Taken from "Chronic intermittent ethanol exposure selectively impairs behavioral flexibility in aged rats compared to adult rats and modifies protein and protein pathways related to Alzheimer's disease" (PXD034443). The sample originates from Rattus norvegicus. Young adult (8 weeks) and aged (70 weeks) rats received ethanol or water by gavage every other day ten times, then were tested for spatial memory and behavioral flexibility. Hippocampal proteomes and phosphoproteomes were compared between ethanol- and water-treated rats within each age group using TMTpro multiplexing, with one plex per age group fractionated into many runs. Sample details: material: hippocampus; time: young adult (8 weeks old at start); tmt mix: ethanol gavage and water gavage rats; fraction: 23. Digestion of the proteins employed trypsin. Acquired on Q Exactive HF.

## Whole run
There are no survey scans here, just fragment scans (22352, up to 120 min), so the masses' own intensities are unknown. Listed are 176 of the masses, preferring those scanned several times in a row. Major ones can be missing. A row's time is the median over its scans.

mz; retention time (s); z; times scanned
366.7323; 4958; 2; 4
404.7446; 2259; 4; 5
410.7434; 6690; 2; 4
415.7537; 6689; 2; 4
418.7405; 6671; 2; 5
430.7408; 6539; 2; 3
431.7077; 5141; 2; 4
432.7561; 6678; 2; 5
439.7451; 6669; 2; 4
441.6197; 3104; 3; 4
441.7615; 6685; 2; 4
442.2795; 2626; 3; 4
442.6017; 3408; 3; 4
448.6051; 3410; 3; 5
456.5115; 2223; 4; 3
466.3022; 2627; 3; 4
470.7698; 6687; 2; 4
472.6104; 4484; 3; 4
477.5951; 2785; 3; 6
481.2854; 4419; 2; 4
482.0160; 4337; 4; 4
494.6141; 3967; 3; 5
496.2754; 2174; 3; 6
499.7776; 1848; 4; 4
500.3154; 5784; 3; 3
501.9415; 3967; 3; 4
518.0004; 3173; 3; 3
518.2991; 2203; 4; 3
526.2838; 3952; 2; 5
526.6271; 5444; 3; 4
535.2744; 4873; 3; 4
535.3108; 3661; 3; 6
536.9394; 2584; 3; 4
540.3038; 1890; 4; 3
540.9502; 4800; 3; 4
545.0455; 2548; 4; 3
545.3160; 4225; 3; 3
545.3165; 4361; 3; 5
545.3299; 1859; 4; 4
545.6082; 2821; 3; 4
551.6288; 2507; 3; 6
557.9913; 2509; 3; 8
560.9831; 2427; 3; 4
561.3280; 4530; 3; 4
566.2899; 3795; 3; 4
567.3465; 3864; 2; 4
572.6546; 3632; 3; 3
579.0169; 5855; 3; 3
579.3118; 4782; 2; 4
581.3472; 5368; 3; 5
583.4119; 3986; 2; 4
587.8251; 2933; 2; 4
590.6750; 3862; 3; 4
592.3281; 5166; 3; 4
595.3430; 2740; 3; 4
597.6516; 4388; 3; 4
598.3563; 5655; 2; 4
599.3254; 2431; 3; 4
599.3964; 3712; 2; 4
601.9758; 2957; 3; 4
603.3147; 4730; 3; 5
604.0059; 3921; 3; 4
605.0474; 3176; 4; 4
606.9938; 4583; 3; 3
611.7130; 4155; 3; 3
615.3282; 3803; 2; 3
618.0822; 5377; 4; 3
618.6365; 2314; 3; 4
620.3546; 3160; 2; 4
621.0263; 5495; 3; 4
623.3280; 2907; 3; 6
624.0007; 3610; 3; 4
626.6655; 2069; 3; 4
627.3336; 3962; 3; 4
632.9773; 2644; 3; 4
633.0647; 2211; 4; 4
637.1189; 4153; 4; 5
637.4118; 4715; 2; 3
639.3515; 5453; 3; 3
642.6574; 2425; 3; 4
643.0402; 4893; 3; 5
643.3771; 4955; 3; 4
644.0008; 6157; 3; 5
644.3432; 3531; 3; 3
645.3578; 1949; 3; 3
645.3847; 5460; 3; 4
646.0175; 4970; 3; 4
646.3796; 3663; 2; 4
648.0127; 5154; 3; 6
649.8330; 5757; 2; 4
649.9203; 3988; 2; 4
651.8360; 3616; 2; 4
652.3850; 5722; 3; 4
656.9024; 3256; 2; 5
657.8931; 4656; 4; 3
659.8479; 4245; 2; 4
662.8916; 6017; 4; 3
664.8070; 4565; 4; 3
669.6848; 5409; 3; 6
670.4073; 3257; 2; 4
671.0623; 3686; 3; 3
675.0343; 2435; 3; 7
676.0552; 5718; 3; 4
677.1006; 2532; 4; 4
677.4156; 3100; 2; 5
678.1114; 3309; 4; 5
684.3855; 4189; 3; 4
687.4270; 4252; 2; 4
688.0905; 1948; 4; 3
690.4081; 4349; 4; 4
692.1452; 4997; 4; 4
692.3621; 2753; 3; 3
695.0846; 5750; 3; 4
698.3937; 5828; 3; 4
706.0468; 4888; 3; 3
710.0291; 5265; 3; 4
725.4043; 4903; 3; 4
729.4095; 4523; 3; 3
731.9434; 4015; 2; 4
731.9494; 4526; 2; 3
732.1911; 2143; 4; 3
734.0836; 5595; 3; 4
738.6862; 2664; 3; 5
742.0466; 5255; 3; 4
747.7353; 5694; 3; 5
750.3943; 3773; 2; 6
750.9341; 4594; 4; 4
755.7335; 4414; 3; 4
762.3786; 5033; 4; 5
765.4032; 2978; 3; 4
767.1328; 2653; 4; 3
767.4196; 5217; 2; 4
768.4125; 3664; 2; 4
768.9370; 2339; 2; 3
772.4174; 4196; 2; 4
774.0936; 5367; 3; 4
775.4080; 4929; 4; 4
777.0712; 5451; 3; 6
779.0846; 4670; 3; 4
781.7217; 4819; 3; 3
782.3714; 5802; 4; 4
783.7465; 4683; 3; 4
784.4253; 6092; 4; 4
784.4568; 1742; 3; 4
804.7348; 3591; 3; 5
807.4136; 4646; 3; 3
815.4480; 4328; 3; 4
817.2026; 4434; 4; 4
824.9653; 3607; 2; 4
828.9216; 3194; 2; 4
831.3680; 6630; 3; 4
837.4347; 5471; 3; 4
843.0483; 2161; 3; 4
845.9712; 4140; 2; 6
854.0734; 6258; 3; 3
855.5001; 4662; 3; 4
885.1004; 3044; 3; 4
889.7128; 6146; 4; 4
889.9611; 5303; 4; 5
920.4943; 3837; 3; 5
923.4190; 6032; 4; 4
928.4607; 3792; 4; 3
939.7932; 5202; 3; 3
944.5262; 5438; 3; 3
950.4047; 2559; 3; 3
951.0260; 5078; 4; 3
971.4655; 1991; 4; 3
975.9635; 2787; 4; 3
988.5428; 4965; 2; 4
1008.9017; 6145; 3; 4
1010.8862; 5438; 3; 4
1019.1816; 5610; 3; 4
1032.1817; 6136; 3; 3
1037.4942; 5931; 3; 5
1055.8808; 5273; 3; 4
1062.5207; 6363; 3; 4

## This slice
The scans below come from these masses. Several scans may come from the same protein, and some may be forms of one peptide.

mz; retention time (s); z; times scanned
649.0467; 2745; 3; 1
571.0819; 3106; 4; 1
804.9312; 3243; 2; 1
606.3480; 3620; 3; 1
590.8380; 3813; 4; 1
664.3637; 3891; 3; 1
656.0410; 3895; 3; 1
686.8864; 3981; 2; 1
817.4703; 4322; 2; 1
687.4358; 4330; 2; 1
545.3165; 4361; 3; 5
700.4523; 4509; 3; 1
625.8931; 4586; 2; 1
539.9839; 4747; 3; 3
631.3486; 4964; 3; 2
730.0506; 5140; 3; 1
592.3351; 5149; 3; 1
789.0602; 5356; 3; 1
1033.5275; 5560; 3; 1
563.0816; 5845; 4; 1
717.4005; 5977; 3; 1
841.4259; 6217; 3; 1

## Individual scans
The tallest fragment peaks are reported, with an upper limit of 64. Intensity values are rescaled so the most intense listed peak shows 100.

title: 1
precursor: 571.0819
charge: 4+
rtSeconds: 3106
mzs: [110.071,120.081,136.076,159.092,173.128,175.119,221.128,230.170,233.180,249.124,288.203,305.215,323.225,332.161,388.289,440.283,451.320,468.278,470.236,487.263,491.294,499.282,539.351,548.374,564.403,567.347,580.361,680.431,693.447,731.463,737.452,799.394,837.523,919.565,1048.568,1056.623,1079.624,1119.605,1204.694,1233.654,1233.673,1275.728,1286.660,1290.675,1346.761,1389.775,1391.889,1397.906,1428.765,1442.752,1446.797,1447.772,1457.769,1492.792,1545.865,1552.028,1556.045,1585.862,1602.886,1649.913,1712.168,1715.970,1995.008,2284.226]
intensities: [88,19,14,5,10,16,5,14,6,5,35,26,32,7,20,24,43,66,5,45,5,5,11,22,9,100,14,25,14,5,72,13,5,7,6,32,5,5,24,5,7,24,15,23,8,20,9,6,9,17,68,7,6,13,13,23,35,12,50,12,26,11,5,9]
Top candidate: (tmtpro)-YVIGVGNAFHK(tmtpro)PQSR
Reliability: 0.99
Not ruled out: none
Peak annotations:
175.119	y1 +R
487.263	y4 +PQS
919.565	y5 +K(tmtpro)
1056.623	y6 +H
468.278	b1 +(tmtpro)-Y
567.347	b2 +V
680.431	b3 +I
737.452	b4 +G
470.236	y4-NH3
1428.765	y10-NH3
440.283	a1
539.351	a2
110.071	imm(H)
120.081	imm(F)
136.076	imm(Y)
305.215	tag ion

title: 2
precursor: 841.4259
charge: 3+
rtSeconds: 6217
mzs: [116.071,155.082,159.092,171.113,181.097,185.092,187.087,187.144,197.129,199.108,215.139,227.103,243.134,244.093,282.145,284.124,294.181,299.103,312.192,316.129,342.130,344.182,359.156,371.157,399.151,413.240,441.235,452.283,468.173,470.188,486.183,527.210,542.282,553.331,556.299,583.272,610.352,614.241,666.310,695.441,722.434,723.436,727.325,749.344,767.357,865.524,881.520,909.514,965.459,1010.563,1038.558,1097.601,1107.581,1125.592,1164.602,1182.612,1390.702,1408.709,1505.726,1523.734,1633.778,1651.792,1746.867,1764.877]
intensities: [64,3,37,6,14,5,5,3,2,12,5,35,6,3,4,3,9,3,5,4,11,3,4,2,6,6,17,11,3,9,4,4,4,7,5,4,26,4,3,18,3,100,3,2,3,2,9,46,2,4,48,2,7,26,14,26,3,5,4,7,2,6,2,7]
Top candidate: (tmtpro)-FTGLWESGPEDQLTTPTLEP
Reliability: 0.99
Not ruled out: none
Peak annotations:
116.071	y1 +P
556.299	y5
452.283	b1 +(tmtpro)-F
553.331	b2 +T
610.352	b3 +G
723.436	b4 +L
909.514	b5 +W
1038.558	b6 +E
1125.592	b7 +S
1182.612	b8 +G
1408.709	b10 +PE
1523.734	b11 +D
1651.792	b12 +Q
1764.877	b13 +L
227.103	y2-H2O
441.235	y4-H2O
1107.581	b7-H2O
1164.602	b8-H2O
1390.702	b10-H2O
1505.726	b11-H2O
1633.778	b12-H2O
1746.867	b13-H2O
695.441	a4
881.520	a5
1010.563	a6
1097.601	a7
155.082	internal GP
171.113	internal GL
181.097	internal TP-H2O
187.144	internal LT-CO
197.129	internal LT-H2O
199.108	internal TP
215.139	internal LT
243.134	internal LE
244.093	internal DQ
284.124	internal GPE
294.181	internal PTL-H2O
312.192	internal PTL
316.129	internal WE
342.130	internal PED
344.182	internal TLE
371.157	internal ESGP
399.151	internal GPED
413.240	internal LTTP
470.188	internal PEDQ
583.272	internal PEDQL
159.092	imm(W)

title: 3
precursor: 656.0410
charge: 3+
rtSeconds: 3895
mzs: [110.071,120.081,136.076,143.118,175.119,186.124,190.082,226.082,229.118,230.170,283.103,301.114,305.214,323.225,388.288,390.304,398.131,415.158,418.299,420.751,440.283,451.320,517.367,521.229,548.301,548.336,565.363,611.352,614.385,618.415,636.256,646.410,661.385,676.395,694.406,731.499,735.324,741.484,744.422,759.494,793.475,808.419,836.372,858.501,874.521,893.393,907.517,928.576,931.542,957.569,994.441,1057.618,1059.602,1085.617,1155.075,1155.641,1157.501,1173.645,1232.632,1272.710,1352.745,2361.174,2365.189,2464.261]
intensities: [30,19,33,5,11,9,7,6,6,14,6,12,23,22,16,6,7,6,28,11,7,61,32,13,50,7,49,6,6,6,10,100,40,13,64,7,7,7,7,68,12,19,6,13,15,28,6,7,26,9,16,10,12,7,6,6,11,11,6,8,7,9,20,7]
Top candidate: (tmtpro)-LVEIN(deam)GQNVENK(tmtpro)
Reliability: 0.99
Not ruled out: none
Peak annotations:
451.320	y1 +K(tmtpro)
565.363	y2 +N
694.406	y3 +E
793.475	y4 +V
907.517	y5 +N
418.299	b1 +(tmtpro)-L
517.367	b2 +V
646.410	b3 +E
759.494	b4 +I
874.521	b5 +N(deam)
931.542	b6 +G
1059.602	b7 +Q
1173.645	b8 +N
1272.710	b9 +V
548.336	y2-NH3
676.395	y3-H2O
741.484	b4-H2O
1155.641	b8-H2O
390.304	a1
618.415	a3
731.499	a4
229.118	internal VE
301.114	internal N(deam)GQ
415.158	internal N(deam)GQN
305.214	tag ion

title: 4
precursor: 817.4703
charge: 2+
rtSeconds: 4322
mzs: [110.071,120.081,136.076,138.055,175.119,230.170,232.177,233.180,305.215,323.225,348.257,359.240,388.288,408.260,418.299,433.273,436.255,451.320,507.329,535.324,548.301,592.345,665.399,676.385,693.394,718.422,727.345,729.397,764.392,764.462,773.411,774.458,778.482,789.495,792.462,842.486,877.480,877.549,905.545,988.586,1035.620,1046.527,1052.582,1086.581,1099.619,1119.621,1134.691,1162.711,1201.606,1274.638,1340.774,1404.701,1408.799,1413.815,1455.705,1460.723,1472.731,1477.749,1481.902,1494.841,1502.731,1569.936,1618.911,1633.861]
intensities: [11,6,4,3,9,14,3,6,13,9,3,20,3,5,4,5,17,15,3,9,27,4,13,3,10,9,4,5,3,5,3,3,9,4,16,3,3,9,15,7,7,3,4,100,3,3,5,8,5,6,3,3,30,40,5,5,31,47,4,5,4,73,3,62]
Top candidate: (tmtpro)-MVGTVIM(ox)MK(tmtpro)
Reliability: 0.85
Not ruled out: (tmtpro)-MVGTVIMM(ox)K(tmtpro) - 0.05
Peak annotations under the best match:
451.320	y1 +K(tmtpro)
729.397	y3 +M(ox)M
842.486	y4 +I
1099.619	y7 +GTV
436.255	b1 +(tmtpro)-M
535.324	b2 +V
592.345	b3 +G
693.394	b4 +T
792.462	b5 +V
905.545	b6 +I
1052.582	b7 +M(ox)
778.482	y4-CH4SO
1035.620	y7-CH4SO
1134.691	y8-CH4SO
774.458	b5-H2O
988.586	b7-CH4SO
1119.621	b8-CH4SO
408.260	a1
507.329	a2
665.399	a4
764.462	a5
877.549	a6
305.215	tag ion
Further peaks fit a co-eluting peptide: (tmtpro)-QDPQC(cam)LLDLAR (2+), giving y1 175.119, y3 359.240, b2 548.301, b4 773.411, b6 1046.527, b8 1274.638

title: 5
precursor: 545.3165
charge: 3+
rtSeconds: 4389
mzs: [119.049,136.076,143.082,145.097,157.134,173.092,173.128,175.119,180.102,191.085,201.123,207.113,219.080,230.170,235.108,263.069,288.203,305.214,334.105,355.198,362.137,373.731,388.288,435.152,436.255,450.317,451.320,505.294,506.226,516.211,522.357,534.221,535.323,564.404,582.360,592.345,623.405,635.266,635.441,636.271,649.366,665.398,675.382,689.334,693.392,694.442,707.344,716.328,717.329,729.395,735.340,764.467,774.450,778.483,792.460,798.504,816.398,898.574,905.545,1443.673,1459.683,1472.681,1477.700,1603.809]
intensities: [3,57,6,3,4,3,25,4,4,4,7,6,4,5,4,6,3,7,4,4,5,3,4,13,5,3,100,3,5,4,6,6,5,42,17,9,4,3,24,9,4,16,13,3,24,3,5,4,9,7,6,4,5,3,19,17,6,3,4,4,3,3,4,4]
The same neutral mass as scan 4, in a different charge state. Shared peaks include scan 4's b1, b2, b3, b4, b5, b6, y1 and y3.
Top candidate: (tmtpro)-MVGTVIM(ox)MK(tmtpro)
Reliability: 0.99
Not ruled out: none
Peak annotations:
451.320	y1 +K(tmtpro)
582.360	y2 +M
729.395	y3 +M(ox)
436.255	b1 +(tmtpro)-M
535.323	b2 +V
592.345	b3 +G
693.392	b4 +T
792.460	b5 +V
905.545	b6 +I
778.483	y4-CH4SO
675.382	b4-H2O
774.450	b5-H2O
665.398	a4
764.467	a5
305.214	tag ion

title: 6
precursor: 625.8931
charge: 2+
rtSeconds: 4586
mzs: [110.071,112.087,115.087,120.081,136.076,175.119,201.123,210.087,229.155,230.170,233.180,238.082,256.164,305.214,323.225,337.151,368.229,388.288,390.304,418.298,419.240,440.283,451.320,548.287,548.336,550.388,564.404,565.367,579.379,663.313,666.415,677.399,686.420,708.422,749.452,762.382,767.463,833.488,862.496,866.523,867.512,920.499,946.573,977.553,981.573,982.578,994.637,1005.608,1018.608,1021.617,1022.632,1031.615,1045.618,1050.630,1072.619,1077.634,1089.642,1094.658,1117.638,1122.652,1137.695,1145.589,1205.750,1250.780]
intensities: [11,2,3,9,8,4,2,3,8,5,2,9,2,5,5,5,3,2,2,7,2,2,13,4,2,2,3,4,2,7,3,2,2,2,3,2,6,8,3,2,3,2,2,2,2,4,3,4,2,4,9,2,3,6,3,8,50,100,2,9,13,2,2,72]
Top candidate: (tmtpro)-LFTTVRPL
Reliability: 0.80
Not ruled out: none of these - 0.20
Peak annotations:
229.155	y2 +PL
686.420	y6
833.488	y7 +F
418.298	b1 +(tmtpro)-L
565.367	b2 +F
666.415	b3 +T
767.463	b4 +T
866.523	b5 +V
1022.632	b6 +R
368.229	y3-NH3
749.452	b4-H2O
1005.608	b6-NH3
390.304	a1
994.637	a6
1250.780	p
112.087	imm(R-NH3)
120.081	imm(F)
305.214	tag ion

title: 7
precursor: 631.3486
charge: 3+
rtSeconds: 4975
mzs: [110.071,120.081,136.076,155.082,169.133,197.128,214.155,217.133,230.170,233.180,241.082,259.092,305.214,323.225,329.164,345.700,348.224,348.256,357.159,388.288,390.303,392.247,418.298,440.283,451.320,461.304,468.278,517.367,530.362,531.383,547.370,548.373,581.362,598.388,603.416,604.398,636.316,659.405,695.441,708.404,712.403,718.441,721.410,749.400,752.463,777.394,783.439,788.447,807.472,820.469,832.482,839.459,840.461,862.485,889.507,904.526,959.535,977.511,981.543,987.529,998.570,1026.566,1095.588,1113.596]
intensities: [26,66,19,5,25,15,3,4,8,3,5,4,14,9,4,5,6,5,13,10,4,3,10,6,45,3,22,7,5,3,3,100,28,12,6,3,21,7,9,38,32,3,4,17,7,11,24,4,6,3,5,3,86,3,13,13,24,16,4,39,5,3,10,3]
Top candidate: (tmtpro)-SEDILDYGPFK(tmtpro)
Reliability: 0.99
Not ruled out: none
Peak annotations:
451.320	y1 +K(tmtpro)
598.388	y2 +F
695.441	y3 +P
348.224	y3++
752.463	y4 +G
392.247	b1 +(tmtpro)-S
636.316	b3 +ED
749.400	b4 +I
862.485	b5 +L
977.511	b6 +D
581.362	y2-NH3
721.410	a4
120.081	imm(F)
136.076	imm(Y)
305.214	tag ion

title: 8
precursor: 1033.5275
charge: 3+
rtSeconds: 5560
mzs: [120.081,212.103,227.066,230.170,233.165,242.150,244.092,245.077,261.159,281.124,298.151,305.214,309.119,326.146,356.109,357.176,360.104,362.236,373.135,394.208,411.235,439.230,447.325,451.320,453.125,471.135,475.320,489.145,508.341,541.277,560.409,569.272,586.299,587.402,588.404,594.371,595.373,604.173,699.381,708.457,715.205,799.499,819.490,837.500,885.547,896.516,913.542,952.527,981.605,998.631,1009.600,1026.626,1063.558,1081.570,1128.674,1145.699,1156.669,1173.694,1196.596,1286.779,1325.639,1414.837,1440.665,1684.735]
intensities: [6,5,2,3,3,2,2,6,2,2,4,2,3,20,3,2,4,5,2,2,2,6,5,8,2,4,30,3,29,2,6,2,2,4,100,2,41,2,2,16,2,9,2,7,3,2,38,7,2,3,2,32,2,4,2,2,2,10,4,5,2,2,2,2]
Top candidate: (tmtpro)-GIIPNNLFLQDEDEDEDELSGK(tmtpro)
Reliability: 0.99
Not ruled out: none
Peak annotations:
451.320	y1 +K(tmtpro)
508.341	y2 +G
595.373	y3 +S
708.457	y4 +L
837.500	y5 +E
952.527	y6 +D
1081.570	y7 +E
1196.596	y8 +D
1325.639	y9 +E
1440.665	y10 +D
1684.735	y12 +DE
362.236	b1 +(tmtpro)-G
475.320	b2 +I
588.404	b3 +I
799.499	b5 +PN
913.542	b6 +N
1026.626	b7 +L
1173.694	b8 +F
1286.779	b9 +L
1414.837	b10 +Q
819.490	y5-H2O
1063.558	y7-H2O
896.516	b6-NH3
1009.600	b7-NH3
1156.669	b8-NH3
447.325	a2
560.409	a3
885.547	a6
998.631	a7
1145.699	a8
212.103	internal PN
227.066	internal DE-H2O
233.165	internal LF-CO
242.150	internal LQ
244.092	internal QD
245.077	internal DE
261.159	internal LF
326.146	internal PNN
357.176	internal LQD
360.104	internal DED
373.135	internal QDE
439.230	internal IPNN
489.145	internal DEDE
586.299	internal PNNLF
699.381	internal PNNLFL
120.081	imm(F)
305.214	tag ion

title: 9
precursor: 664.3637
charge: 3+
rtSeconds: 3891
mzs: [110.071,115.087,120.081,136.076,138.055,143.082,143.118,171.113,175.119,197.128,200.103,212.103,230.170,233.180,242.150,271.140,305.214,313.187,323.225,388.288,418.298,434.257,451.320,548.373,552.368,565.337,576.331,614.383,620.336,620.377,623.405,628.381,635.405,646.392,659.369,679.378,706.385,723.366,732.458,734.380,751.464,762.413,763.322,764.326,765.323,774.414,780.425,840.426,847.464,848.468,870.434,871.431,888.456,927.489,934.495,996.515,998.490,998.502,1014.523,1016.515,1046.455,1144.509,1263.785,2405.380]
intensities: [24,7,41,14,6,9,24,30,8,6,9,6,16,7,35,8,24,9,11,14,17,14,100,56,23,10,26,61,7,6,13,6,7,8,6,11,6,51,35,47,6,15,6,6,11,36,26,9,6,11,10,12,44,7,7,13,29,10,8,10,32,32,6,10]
Top candidate: (tmtpro)-DGVM(ox)FQIEQATK(tmtpro)
Reliability: 0.99
Not ruled out: none
Peak annotations:
451.320	y1 +K(tmtpro)
552.368	y2 +T
623.405	y3 +A
751.464	y4 +Q
576.331	b3 +(tmtpro)-DGV
723.366	b4 +M(ox)
870.434	b5 +F
998.490	b6 +Q
659.369	b4-CH4SO
934.495	b6-CH4SO
120.081	imm(F)
305.214	tag ion

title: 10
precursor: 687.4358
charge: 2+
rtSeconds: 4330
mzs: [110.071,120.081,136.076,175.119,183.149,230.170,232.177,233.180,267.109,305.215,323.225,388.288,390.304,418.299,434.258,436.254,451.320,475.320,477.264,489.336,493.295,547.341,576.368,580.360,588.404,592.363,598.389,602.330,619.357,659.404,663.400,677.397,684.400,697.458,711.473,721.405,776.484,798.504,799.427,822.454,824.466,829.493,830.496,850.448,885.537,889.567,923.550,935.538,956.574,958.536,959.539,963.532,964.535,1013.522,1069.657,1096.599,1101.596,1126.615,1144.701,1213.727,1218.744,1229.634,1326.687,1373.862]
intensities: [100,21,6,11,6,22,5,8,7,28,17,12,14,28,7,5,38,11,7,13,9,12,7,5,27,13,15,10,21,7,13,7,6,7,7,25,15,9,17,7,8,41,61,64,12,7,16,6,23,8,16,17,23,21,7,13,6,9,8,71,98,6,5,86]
Top candidate: (tmtpro)-IASSLFK(tmtpro)
Reliability: 0.99
Not ruled out: none
Peak annotations:
451.320	y1 +K(tmtpro)
598.389	y2 +F
711.473	y3 +L
798.504	y4 +S
885.537	y5 +S
956.574	y6 +A
418.299	b1 +(tmtpro)-I
489.336	b2 +A
576.368	b3 +S
663.400	b4 +S
776.484	b5 +L
923.550	b6 +F
390.304	a1
1373.862	p
120.081	imm(F)
305.215	tag ion

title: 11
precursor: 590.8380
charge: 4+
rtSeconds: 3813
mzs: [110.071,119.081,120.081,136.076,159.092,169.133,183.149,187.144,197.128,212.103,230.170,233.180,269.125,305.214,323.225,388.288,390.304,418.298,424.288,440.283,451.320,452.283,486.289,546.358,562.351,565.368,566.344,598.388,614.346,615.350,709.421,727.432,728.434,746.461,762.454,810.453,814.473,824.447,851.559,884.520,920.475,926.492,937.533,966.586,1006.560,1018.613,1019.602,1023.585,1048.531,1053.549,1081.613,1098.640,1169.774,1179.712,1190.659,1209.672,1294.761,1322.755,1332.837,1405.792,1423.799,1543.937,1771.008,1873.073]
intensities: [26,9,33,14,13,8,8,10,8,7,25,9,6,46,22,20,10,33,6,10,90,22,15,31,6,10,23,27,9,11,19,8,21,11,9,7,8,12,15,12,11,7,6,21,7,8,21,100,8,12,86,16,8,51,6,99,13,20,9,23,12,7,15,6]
Top candidate: (tmtpro)-NK(tmtpro)DDQITLD(-h2o)EFK(tmtpro)
Reliability: 0.75
Not ruled out: (tmtpro)-NK(tmtpro)DDQITLDE(-h2o)FK(tmtpro) - 0.10; none of these - 0.15
Peak annotations under the best match:
451.320	y1 +K(tmtpro)
598.388	y2 +F
727.432	y3 +E
824.447	y4 +D(-h2o)
937.533	y5 +L
851.559	b2 +(tmtpro)-NK(tmtpro)
966.586	b3 +D
1081.613	b4 +D
1209.672	b5 +Q
1322.755	b6 +I
1423.799	b7 +T
709.421	y3-H2O
1405.792	b7-H2O
1294.761	a6
120.081	imm(F)
305.214	tag ion

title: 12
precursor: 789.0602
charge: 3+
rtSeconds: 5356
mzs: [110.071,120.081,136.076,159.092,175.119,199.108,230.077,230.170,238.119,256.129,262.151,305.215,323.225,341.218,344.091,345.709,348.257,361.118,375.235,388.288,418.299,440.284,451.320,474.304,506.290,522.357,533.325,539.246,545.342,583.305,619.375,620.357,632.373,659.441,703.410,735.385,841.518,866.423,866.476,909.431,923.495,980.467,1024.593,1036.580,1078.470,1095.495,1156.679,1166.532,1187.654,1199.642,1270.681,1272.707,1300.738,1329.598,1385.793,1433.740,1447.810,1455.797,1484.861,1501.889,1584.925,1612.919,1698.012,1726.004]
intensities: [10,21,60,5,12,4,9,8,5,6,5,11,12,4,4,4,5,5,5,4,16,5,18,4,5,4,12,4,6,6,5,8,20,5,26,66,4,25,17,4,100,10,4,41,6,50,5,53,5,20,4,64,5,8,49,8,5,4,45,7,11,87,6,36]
Top candidate: (tmtpro)-IDSDMNDAYLGYASAVISR
Reliability: 0.99
Not ruled out: none
Peak annotations:
175.119	y1 +R
262.151	y2 +S
375.235	y3 +I
474.304	y4 +V
545.342	y5 +A
632.373	y6 +S
703.410	y7 +A
866.476	y8 +Y
923.495	y9 +G
1036.580	y10 +L
1199.642	y11 +Y
1270.681	y12 +A
418.299	b1 +(tmtpro)-I
533.325	b2 +D
620.357	b3 +S
735.385	b4 +D
866.423	b5 +M
980.467	b6 +N
1095.495	b7 +D
1166.532	b8 +A
1329.598	b9 +Y
1078.470	b7-NH3
230.077	internal ND
361.118	internal DMN
136.076	imm(Y)
305.215	tag ion

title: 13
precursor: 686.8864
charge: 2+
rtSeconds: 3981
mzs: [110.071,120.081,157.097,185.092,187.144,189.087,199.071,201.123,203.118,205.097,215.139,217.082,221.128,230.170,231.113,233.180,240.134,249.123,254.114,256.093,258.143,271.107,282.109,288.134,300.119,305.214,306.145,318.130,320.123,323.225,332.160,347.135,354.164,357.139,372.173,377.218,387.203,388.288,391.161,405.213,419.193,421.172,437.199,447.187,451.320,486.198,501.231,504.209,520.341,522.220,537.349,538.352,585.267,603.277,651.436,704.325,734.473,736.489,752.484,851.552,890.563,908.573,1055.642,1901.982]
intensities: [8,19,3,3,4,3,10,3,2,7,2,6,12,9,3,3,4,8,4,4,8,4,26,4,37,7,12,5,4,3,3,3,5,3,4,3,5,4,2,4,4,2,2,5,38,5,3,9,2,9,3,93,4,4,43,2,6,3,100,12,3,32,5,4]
Top candidate: DTTFGVTLSK(tmtpro)
Reliability: 0.99
Not ruled out: none
Peak annotations:
451.320	y1 +K(tmtpro)
538.352	y2 +S
651.436	y3 +L
752.484	y4 +T
851.552	y5 +V
908.573	y6 +G
1055.642	y7 +F
217.082	b2 +DT
318.130	b3 +T
522.220	b5 +FG
520.341	y2-H2O
734.473	y4-H2O
890.563	y6-H2O
199.071	b2-H2O
300.119	b3-H2O
447.187	b4-H2O
504.209	b5-H2O
603.277	b6-H2O
704.325	b7-H2O
189.087	a2
157.097	internal GV
187.144	internal TL-CO
201.123	internal VT
205.097	internal FG
215.139	internal TL
221.128	internal TF-CO
231.113	internal TF-H2O
240.134	internal GVT-H2O
249.123	internal TF
258.143	internal GVT
288.134	internal TFG-H2O
306.145	internal TFG
405.213	internal TFGV
120.081	imm(F)
305.214	tag ion

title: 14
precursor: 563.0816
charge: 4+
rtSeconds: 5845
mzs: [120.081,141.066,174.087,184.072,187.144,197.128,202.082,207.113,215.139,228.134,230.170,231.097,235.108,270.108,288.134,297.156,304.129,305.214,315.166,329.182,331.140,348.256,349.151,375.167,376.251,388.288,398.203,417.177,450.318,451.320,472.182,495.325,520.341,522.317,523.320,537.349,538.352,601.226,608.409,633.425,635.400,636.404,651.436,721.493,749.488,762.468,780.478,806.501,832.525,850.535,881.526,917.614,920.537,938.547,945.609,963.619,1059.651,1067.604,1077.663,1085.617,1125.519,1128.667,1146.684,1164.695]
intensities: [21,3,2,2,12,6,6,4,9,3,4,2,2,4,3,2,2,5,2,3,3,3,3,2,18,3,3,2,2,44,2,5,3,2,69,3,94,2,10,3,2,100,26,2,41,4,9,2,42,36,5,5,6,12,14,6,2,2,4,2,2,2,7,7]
Top candidate: (tmtpro)-AFIITINSFGTELSK(tmtpro)
Reliability: 0.99
Not ruled out: none
Peak annotations:
451.320	y1 +K(tmtpro)
538.352	y2 +S
651.436	y3 +L
780.478	y4 +E
881.526	y5 +T
938.547	y6 +G
1085.617	y7 +F
376.251	b1 +(tmtpro)-A
523.320	b2 +F
636.404	b3 +I
749.488	b4 +I
850.535	b5 +T
963.619	b6 +I
1077.663	b7 +N
1164.695	b8 +S
520.341	y2-H2O
633.425	y3-H2O
762.468	y4-H2O
920.537	y6-H2O
1067.604	y7-H2O
832.525	b5-H2O
945.609	b6-H2O
1059.651	b7-H2O
1146.684	b8-H2O
348.256	a1
495.325	a2
608.409	a3
721.493	a4
174.087	internal NS-CO
184.072	internal NS-H2O
187.144	internal IT-CO
197.128	internal IT-H2O
202.082	internal NS
207.113	internal SF-CO
215.139	internal IT
228.134	internal IN
231.097	internal TE
235.108	internal SF
297.156	internal INS-H2O
315.166	internal INS
329.182	internal TIN
331.140	internal NSF-H2O
349.151	internal NSF
120.081	imm(F)
305.214	tag ion

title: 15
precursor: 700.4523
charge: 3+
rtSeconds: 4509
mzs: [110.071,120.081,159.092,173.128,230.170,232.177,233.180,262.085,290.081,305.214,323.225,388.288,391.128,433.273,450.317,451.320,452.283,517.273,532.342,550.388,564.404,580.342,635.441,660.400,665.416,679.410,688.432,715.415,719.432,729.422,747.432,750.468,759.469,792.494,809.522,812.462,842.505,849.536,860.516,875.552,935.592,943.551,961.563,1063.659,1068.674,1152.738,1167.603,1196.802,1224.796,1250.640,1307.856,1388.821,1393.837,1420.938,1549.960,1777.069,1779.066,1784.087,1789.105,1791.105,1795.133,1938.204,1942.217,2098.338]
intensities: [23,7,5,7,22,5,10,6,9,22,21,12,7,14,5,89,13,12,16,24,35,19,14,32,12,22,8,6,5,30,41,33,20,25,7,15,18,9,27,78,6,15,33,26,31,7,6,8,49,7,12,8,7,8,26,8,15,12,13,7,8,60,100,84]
Top candidate: (tmtpro)-FQVLK(tmtpro)PLDVK(tmtpro)
Reliability: 0.99
Not ruled out: none
Peak annotations:
451.320	y1 +K(tmtpro)
550.388	y2 +V
665.416	y3 +D
875.552	y5 +PL
1307.856	y6 +K(tmtpro)
1420.938	y7 +L
452.283	b1 +(tmtpro)-F
580.342	b2 +Q
679.410	b3 +V
792.494	b4 +L
1224.796	b5 +K(tmtpro)
1549.960	b8 +PLD
1196.802	a5
120.081	imm(F)
305.214	tag ion

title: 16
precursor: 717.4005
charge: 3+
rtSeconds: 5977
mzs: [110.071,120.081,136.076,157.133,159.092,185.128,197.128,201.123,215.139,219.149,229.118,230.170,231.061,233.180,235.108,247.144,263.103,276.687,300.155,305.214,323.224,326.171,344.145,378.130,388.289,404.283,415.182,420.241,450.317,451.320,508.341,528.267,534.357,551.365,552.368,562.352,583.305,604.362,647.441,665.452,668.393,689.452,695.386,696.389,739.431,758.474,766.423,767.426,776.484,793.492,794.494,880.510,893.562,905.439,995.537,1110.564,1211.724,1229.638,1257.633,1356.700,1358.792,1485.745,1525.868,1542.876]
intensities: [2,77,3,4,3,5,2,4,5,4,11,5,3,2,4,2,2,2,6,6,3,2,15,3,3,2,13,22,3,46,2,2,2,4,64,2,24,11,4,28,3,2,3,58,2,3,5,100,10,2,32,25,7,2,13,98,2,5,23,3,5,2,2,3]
Top candidate: (tmtpro)-N(deam)YIALDDFVELTK(tmtpro)
Reliability: 0.99
Not ruled out: none
Peak annotations:
451.320	y1 +K(tmtpro)
552.368	y2 +T
276.687	y2++
665.452	y3 +L
794.494	y4 +E
893.562	y5 +V
420.241	b1 +(tmtpro)-N(deam)
583.305	b2 +Y
696.389	b3 +I
767.426	b4 +A
880.510	b5 +L
995.537	b6 +D
1110.564	b7 +D
1257.633	b8 +F
1356.700	b9 +V
1485.745	b10 +E
534.357	y2-H2O
647.441	y3-H2O
776.484	y4-H2O
668.393	a3
739.431	a4
1229.638	a8
157.133	internal IA-CO
185.128	internal IA
197.128	internal LT-H2O
201.123	internal LD-CO
215.139	internal LT
219.149	internal FV-CO
229.118	internal LD
231.061	internal DD
235.108	internal DF-CO
247.144	internal FV
263.103	internal DF
300.155	internal ALD
344.145	internal LDD
378.130	internal DDF
415.182	internal ALDD
120.081	imm(F)
136.076	imm(Y)
305.214	tag ion

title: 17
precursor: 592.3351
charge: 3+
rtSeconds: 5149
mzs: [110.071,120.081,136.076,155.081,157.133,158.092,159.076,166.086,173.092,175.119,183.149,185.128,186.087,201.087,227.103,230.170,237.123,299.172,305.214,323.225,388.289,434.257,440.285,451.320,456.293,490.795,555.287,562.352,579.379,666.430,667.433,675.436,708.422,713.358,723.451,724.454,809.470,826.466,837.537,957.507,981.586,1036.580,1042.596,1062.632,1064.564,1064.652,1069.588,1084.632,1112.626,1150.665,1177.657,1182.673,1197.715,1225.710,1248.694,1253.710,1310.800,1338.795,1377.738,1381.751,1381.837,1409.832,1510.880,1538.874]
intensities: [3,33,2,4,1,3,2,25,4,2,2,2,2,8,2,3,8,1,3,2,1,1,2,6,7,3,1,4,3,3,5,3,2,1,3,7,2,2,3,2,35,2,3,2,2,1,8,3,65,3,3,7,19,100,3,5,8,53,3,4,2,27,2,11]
Top candidate: (tmtpro)-EK(tmtpro)DMLLAEAF
Reliability: 0.99
Not ruled out: none
Peak annotations:
166.086	y1 +F
237.123	y2 +A
434.257	b1 +(tmtpro)-E
981.586	b3 +K(tmtpro)D
1112.626	b4 +M
1225.710	b5 +L
1338.795	b6 +L
1409.832	b7 +A
1538.874	b8 +E
1084.632	a4
1197.715	a5
1310.800	a6
1381.837	a7
1510.880	a8
157.133	internal LA-CO
173.092	internal AE-CO
185.128	internal LA
201.087	internal AE
120.081	imm(F)
305.214	tag ion

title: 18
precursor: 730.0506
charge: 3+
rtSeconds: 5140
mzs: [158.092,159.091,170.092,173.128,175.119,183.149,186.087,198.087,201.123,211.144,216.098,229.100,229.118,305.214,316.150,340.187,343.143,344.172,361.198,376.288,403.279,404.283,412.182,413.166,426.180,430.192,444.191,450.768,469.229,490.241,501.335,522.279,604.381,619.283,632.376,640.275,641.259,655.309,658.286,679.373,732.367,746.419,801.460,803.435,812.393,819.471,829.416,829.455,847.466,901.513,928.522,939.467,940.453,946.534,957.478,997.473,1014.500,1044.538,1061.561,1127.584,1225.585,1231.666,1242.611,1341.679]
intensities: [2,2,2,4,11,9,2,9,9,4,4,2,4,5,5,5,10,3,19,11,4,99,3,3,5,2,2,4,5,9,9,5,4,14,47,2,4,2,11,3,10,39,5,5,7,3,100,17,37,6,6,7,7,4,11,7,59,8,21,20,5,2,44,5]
Top candidate: (tmtpro)-VPMNTVDLGQPIEEWR
Reliability: 0.99
Not ruled out: none
Peak annotations:
175.119	y1 +R
361.198	y2 +W
490.241	y3 +E
619.283	y4 +E
732.367	y5 +I
829.416	y6 +P
957.478	y7 +Q
1014.500	y8 +G
1127.584	y9 +L
1242.611	y10 +D
1341.679	y11 +V
404.283	b1 +(tmtpro)-V
501.335	b2 +P
632.376	b3 +M
746.419	b4 +N
847.466	b5 +T
946.534	b6 +V
1061.561	b7 +D
1231.666	b9 +LG
158.092	y1-NH3
344.172	y2-NH3
812.393	y6-NH3
939.467	y7-H2O
940.453	y7-NH3
997.473	y8-NH3
1225.585	y10-NH3
829.455	b5-H2O
928.522	b6-H2O
1044.538	b7-NH3
376.288	a1
604.381	a3
819.471	a5
173.128	internal TV-CO
183.149	internal PI-CO
186.087	internal GQ
198.087	internal NT-H2O
201.123	internal TV
211.144	internal PI
216.098	internal NT
229.100	internal PM
229.118	internal DL
316.150	internal TVD
340.187	internal PIE
343.143	internal PMN
430.192	internal NTVD
444.191	internal PMNT
469.229	internal PIEE
655.309	internal PIEEW
658.286	internal PMNTVD
159.091	imm(W)
305.214	tag ion

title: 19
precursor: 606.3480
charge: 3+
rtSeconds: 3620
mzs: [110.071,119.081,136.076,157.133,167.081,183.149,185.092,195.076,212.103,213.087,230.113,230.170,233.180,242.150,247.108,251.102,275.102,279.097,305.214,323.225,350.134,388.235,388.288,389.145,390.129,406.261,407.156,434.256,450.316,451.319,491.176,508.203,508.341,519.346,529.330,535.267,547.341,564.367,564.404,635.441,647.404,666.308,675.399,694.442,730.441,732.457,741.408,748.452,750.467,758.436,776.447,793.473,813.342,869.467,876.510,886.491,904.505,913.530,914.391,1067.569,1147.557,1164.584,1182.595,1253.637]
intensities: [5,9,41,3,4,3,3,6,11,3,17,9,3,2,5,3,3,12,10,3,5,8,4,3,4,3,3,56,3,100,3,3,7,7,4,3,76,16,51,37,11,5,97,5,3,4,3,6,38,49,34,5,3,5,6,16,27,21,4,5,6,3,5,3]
Top candidate: (tmtpro)-ELQTQYDALK(tmtpro)
Reliability: 0.99
Not ruled out: none
Peak annotations:
451.319	y1 +K(tmtpro)
564.404	y2 +L
635.441	y3 +A
750.467	y4 +D
913.530	y5 +Y
434.256	b1 +(tmtpro)-E
547.341	b2 +L
675.399	b3 +Q
776.447	b4 +T
904.505	b5 +Q
1067.569	b6 +Y
1182.595	b7 +D
1253.637	b8 +A
732.457	y4-H2O
529.330	b2-H2O
758.436	b4-H2O
886.491	b5-H2O
1164.584	b7-H2O
406.261	a1
519.346	a2
647.404	a3
748.452	a4
876.510	a5
212.103	internal QT-H2O
230.113	internal QT
242.150	internal LQ
251.102	internal YD-CO
279.097	internal YD
350.134	internal YDA
407.156	internal QYD
508.203	internal TQYD
136.076	imm(Y)
305.214	tag ion

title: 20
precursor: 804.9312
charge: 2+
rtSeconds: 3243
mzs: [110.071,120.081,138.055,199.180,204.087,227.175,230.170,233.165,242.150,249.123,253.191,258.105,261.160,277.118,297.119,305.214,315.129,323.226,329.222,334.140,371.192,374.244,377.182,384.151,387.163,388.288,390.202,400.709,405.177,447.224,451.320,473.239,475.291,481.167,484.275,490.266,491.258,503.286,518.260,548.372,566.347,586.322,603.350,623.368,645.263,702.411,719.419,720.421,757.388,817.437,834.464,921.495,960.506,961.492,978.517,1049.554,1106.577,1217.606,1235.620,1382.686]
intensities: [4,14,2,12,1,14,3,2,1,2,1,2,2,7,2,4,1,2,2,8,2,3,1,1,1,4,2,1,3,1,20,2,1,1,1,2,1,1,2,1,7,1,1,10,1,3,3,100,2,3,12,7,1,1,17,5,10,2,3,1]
Top candidate: LLFEGAGSNPGDK(tmtpro)
Reliability: 0.99
Not ruled out: none
Peak annotations:
451.320	y1 +K(tmtpro)
566.347	y2 +D
623.368	y3 +G
720.421	y4 +P
834.464	y5 +N
921.495	y6 +S
978.517	y7 +G
1049.554	y8 +A
1106.577	y9 +G
1235.620	y10 +E
1382.686	y11 +F
227.175	b2 +LL
374.244	b3 +F
503.286	b4 +E
702.411	y4-H2O
817.437	y5-NH3
960.506	y7-H2O
961.492	y7-NH3
1217.606	y10-H2O
757.388	b8-H2O
199.180	a2
475.291	a4
233.165	internal LF-CO
249.123	internal FE-CO
261.160	internal LF
277.118	internal FE
315.129	internal EGAG
334.140	internal FEG
384.151	internal NPGD
390.202	internal LFE
405.177	internal FEGA
447.224	internal LFEG
120.081	imm(F)
305.214	tag ion

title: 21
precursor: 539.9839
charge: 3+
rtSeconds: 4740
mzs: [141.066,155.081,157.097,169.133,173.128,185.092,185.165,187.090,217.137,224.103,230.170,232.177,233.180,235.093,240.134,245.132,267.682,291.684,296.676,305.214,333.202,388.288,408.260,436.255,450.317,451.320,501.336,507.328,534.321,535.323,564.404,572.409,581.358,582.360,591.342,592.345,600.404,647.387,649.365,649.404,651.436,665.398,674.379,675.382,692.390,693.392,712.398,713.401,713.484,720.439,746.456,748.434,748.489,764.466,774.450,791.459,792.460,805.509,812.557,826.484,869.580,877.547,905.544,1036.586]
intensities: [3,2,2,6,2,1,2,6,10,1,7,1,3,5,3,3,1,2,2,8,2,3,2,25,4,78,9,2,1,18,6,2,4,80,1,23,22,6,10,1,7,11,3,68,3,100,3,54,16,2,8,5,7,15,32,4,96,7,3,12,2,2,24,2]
Compared with scan 4, the neutral mass is about 16.00 Da lighter. Shared peaks include that scan's b1, b2, b3, b4, b5, b6 and y1. Shifted by that mass: that scan's b7 to 1036.586, y3 to 713.401, y4 to 826.484.
Top candidate: (tmtpro)-MVGTVIMMK(tmtpro)
Reliability: 0.99
Not ruled out: none
Peak annotations:
451.320	y1 +K(tmtpro)
582.360	y2 +M
291.684	y2++
713.401	y3 +M
826.484	y4 +I
436.255	b1 +(tmtpro)-M
535.323	b2 +V
592.345	b3 +G
693.392	b4 +T
792.460	b5 +V
905.544	b6 +I
1036.586	b7 +M
675.382	b4-H2O
774.450	b5-H2O
408.260	a1
507.328	a2
665.398	a4
764.466	a5
877.547	a6
157.097	internal VG
217.137	internal IM-CO
245.132	internal IM
305.214	tag ion

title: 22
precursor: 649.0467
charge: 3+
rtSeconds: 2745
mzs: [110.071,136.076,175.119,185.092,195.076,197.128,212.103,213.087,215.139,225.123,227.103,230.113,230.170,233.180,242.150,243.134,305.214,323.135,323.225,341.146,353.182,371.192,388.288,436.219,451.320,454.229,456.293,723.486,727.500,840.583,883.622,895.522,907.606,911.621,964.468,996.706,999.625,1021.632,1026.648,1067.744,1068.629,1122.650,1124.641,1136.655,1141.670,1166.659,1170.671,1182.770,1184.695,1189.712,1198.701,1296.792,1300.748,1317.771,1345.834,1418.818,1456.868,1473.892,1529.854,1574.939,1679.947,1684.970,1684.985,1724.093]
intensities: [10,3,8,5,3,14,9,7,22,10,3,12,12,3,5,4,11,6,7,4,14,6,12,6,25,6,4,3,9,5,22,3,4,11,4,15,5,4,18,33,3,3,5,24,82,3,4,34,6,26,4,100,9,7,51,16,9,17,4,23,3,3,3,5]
Top candidate: ELQTQYDALK(tmtpro)K(tmtpro)
Reliability: 0.99
Not ruled out: none
Peak annotations:
451.320	y1 +K(tmtpro)
883.622	y2 +K(tmtpro)
996.706	y3 +L
1067.744	y4 +A
1182.770	y5 +D
1345.834	y6 +Y
1473.892	y7 +Q
1574.939	y8 +T
243.134	b2 +EL
371.192	b3 +Q
1456.868	y7-NH3
1684.985	y9-H2O
225.123	b2-H2O
353.182	b3-H2O
454.229	b4-H2O
215.139	a2
136.076	imm(Y)
305.214	tag ion

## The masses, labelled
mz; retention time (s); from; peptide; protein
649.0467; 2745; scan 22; ELQTQYDALK(tmtpro)K(tmtpro); Myo18a
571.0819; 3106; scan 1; (tmtpro)-YVIGVGNAFHK(tmtpro)PQSR; Itgam
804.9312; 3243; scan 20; LLFEGAGSNPGDK(tmtpro); Atp6v0d1
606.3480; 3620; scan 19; (tmtpro)-ELQTQYDALK(tmtpro); Myo18a
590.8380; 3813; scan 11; (tmtpro)-NK(tmtpro)DDQITLD(-h2o)EFK(tmtpro) (site uncertain); Vsnl1
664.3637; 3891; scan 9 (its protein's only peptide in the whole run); (tmtpro)-DGVM(ox)FQIEQATK(tmtpro); Epdr1 (rests on one peptide)
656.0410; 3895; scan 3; (tmtpro)-LVEIN(deam)GQNVENK(tmtpro); Myo18a
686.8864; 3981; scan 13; DTTFGVTLSK(tmtpro); Omg
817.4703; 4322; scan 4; (tmtpro)-MVGTVIM(ox)MK(tmtpro) (site uncertain); Vsnl1
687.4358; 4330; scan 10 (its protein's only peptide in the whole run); (tmtpro)-IASSLFK(tmtpro); Bak1 (rests on one peptide)
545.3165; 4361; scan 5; (tmtpro)-MVGTVIM(ox)MK(tmtpro); Vsnl1
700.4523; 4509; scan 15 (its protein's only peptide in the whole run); (tmtpro)-FQVLK(tmtpro)PLDVK(tmtpro); Trappc13 (rests on one peptide)
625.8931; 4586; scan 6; (tmtpro)-LFTTVRPL (uncertain); Myo18a, if the peptide is right
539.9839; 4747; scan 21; (tmtpro)-MVGTVIMMK(tmtpro); Vsnl1
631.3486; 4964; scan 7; (tmtpro)-SEDILDYGPFK(tmtpro); Rpn1
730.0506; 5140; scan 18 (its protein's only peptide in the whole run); (tmtpro)-VPMNTVDLGQPIEEWR; Syt2 (rests on one peptide)
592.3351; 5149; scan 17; (tmtpro)-EK(tmtpro)DMLLAEAF; Myo18a
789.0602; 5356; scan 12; (tmtpro)-IDSDMNDAYLGYASAVISR; Itgam
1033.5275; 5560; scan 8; (tmtpro)-GIIPNNLFLQDEDEDEDELSGK(tmtpro); Wfs1
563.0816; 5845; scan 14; (tmtpro)-AFIITINSFGTELSK(tmtpro); Atp6v0d1
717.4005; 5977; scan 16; (tmtpro)-N(deam)YIALDDFVELTK(tmtpro); Wfs1
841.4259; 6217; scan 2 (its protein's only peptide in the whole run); (tmtpro)-FTGLWESGPEDQLTTPTLEP; Apoc3 (rests on one peptide)

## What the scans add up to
- Scans 1 and 12: 2 peptides of Integrin subunit alpha D (Itgam, A0A0G2K4L8). These scans cover residues 283-297 and 395-413 of its 1152 residues.
- Scans 3, 17, 19 and 22: 4 peptides of Unconventional myosin-XVIIIa (Myo18a, D3ZFD0). These scans cover residues 276-287, 1318-1328 and 1477-1486 of its 2044 residues. Scan 6 may belong here too.
- Scans 4, 5, 11 and 21: 2 peptides of Visinin-like protein 1 (Vsnl1, P62762). These scans cover residues 131-139 and 161-172 of its 191 residues.
- Scans 8 and 16: 2 peptides of Wolframin ER transmembrane glycoprotein (Wfs1, E9PT53). These scans cover residues 294-306 and 311-332 of its 943 residues.
- Scans 14 and 20: 2 peptides of ATPase H+ transporting V0 subunit D1 (Atp6v0d1, F7FFW7). These scans cover residues 282-296 and 338-350 of its 413 residues.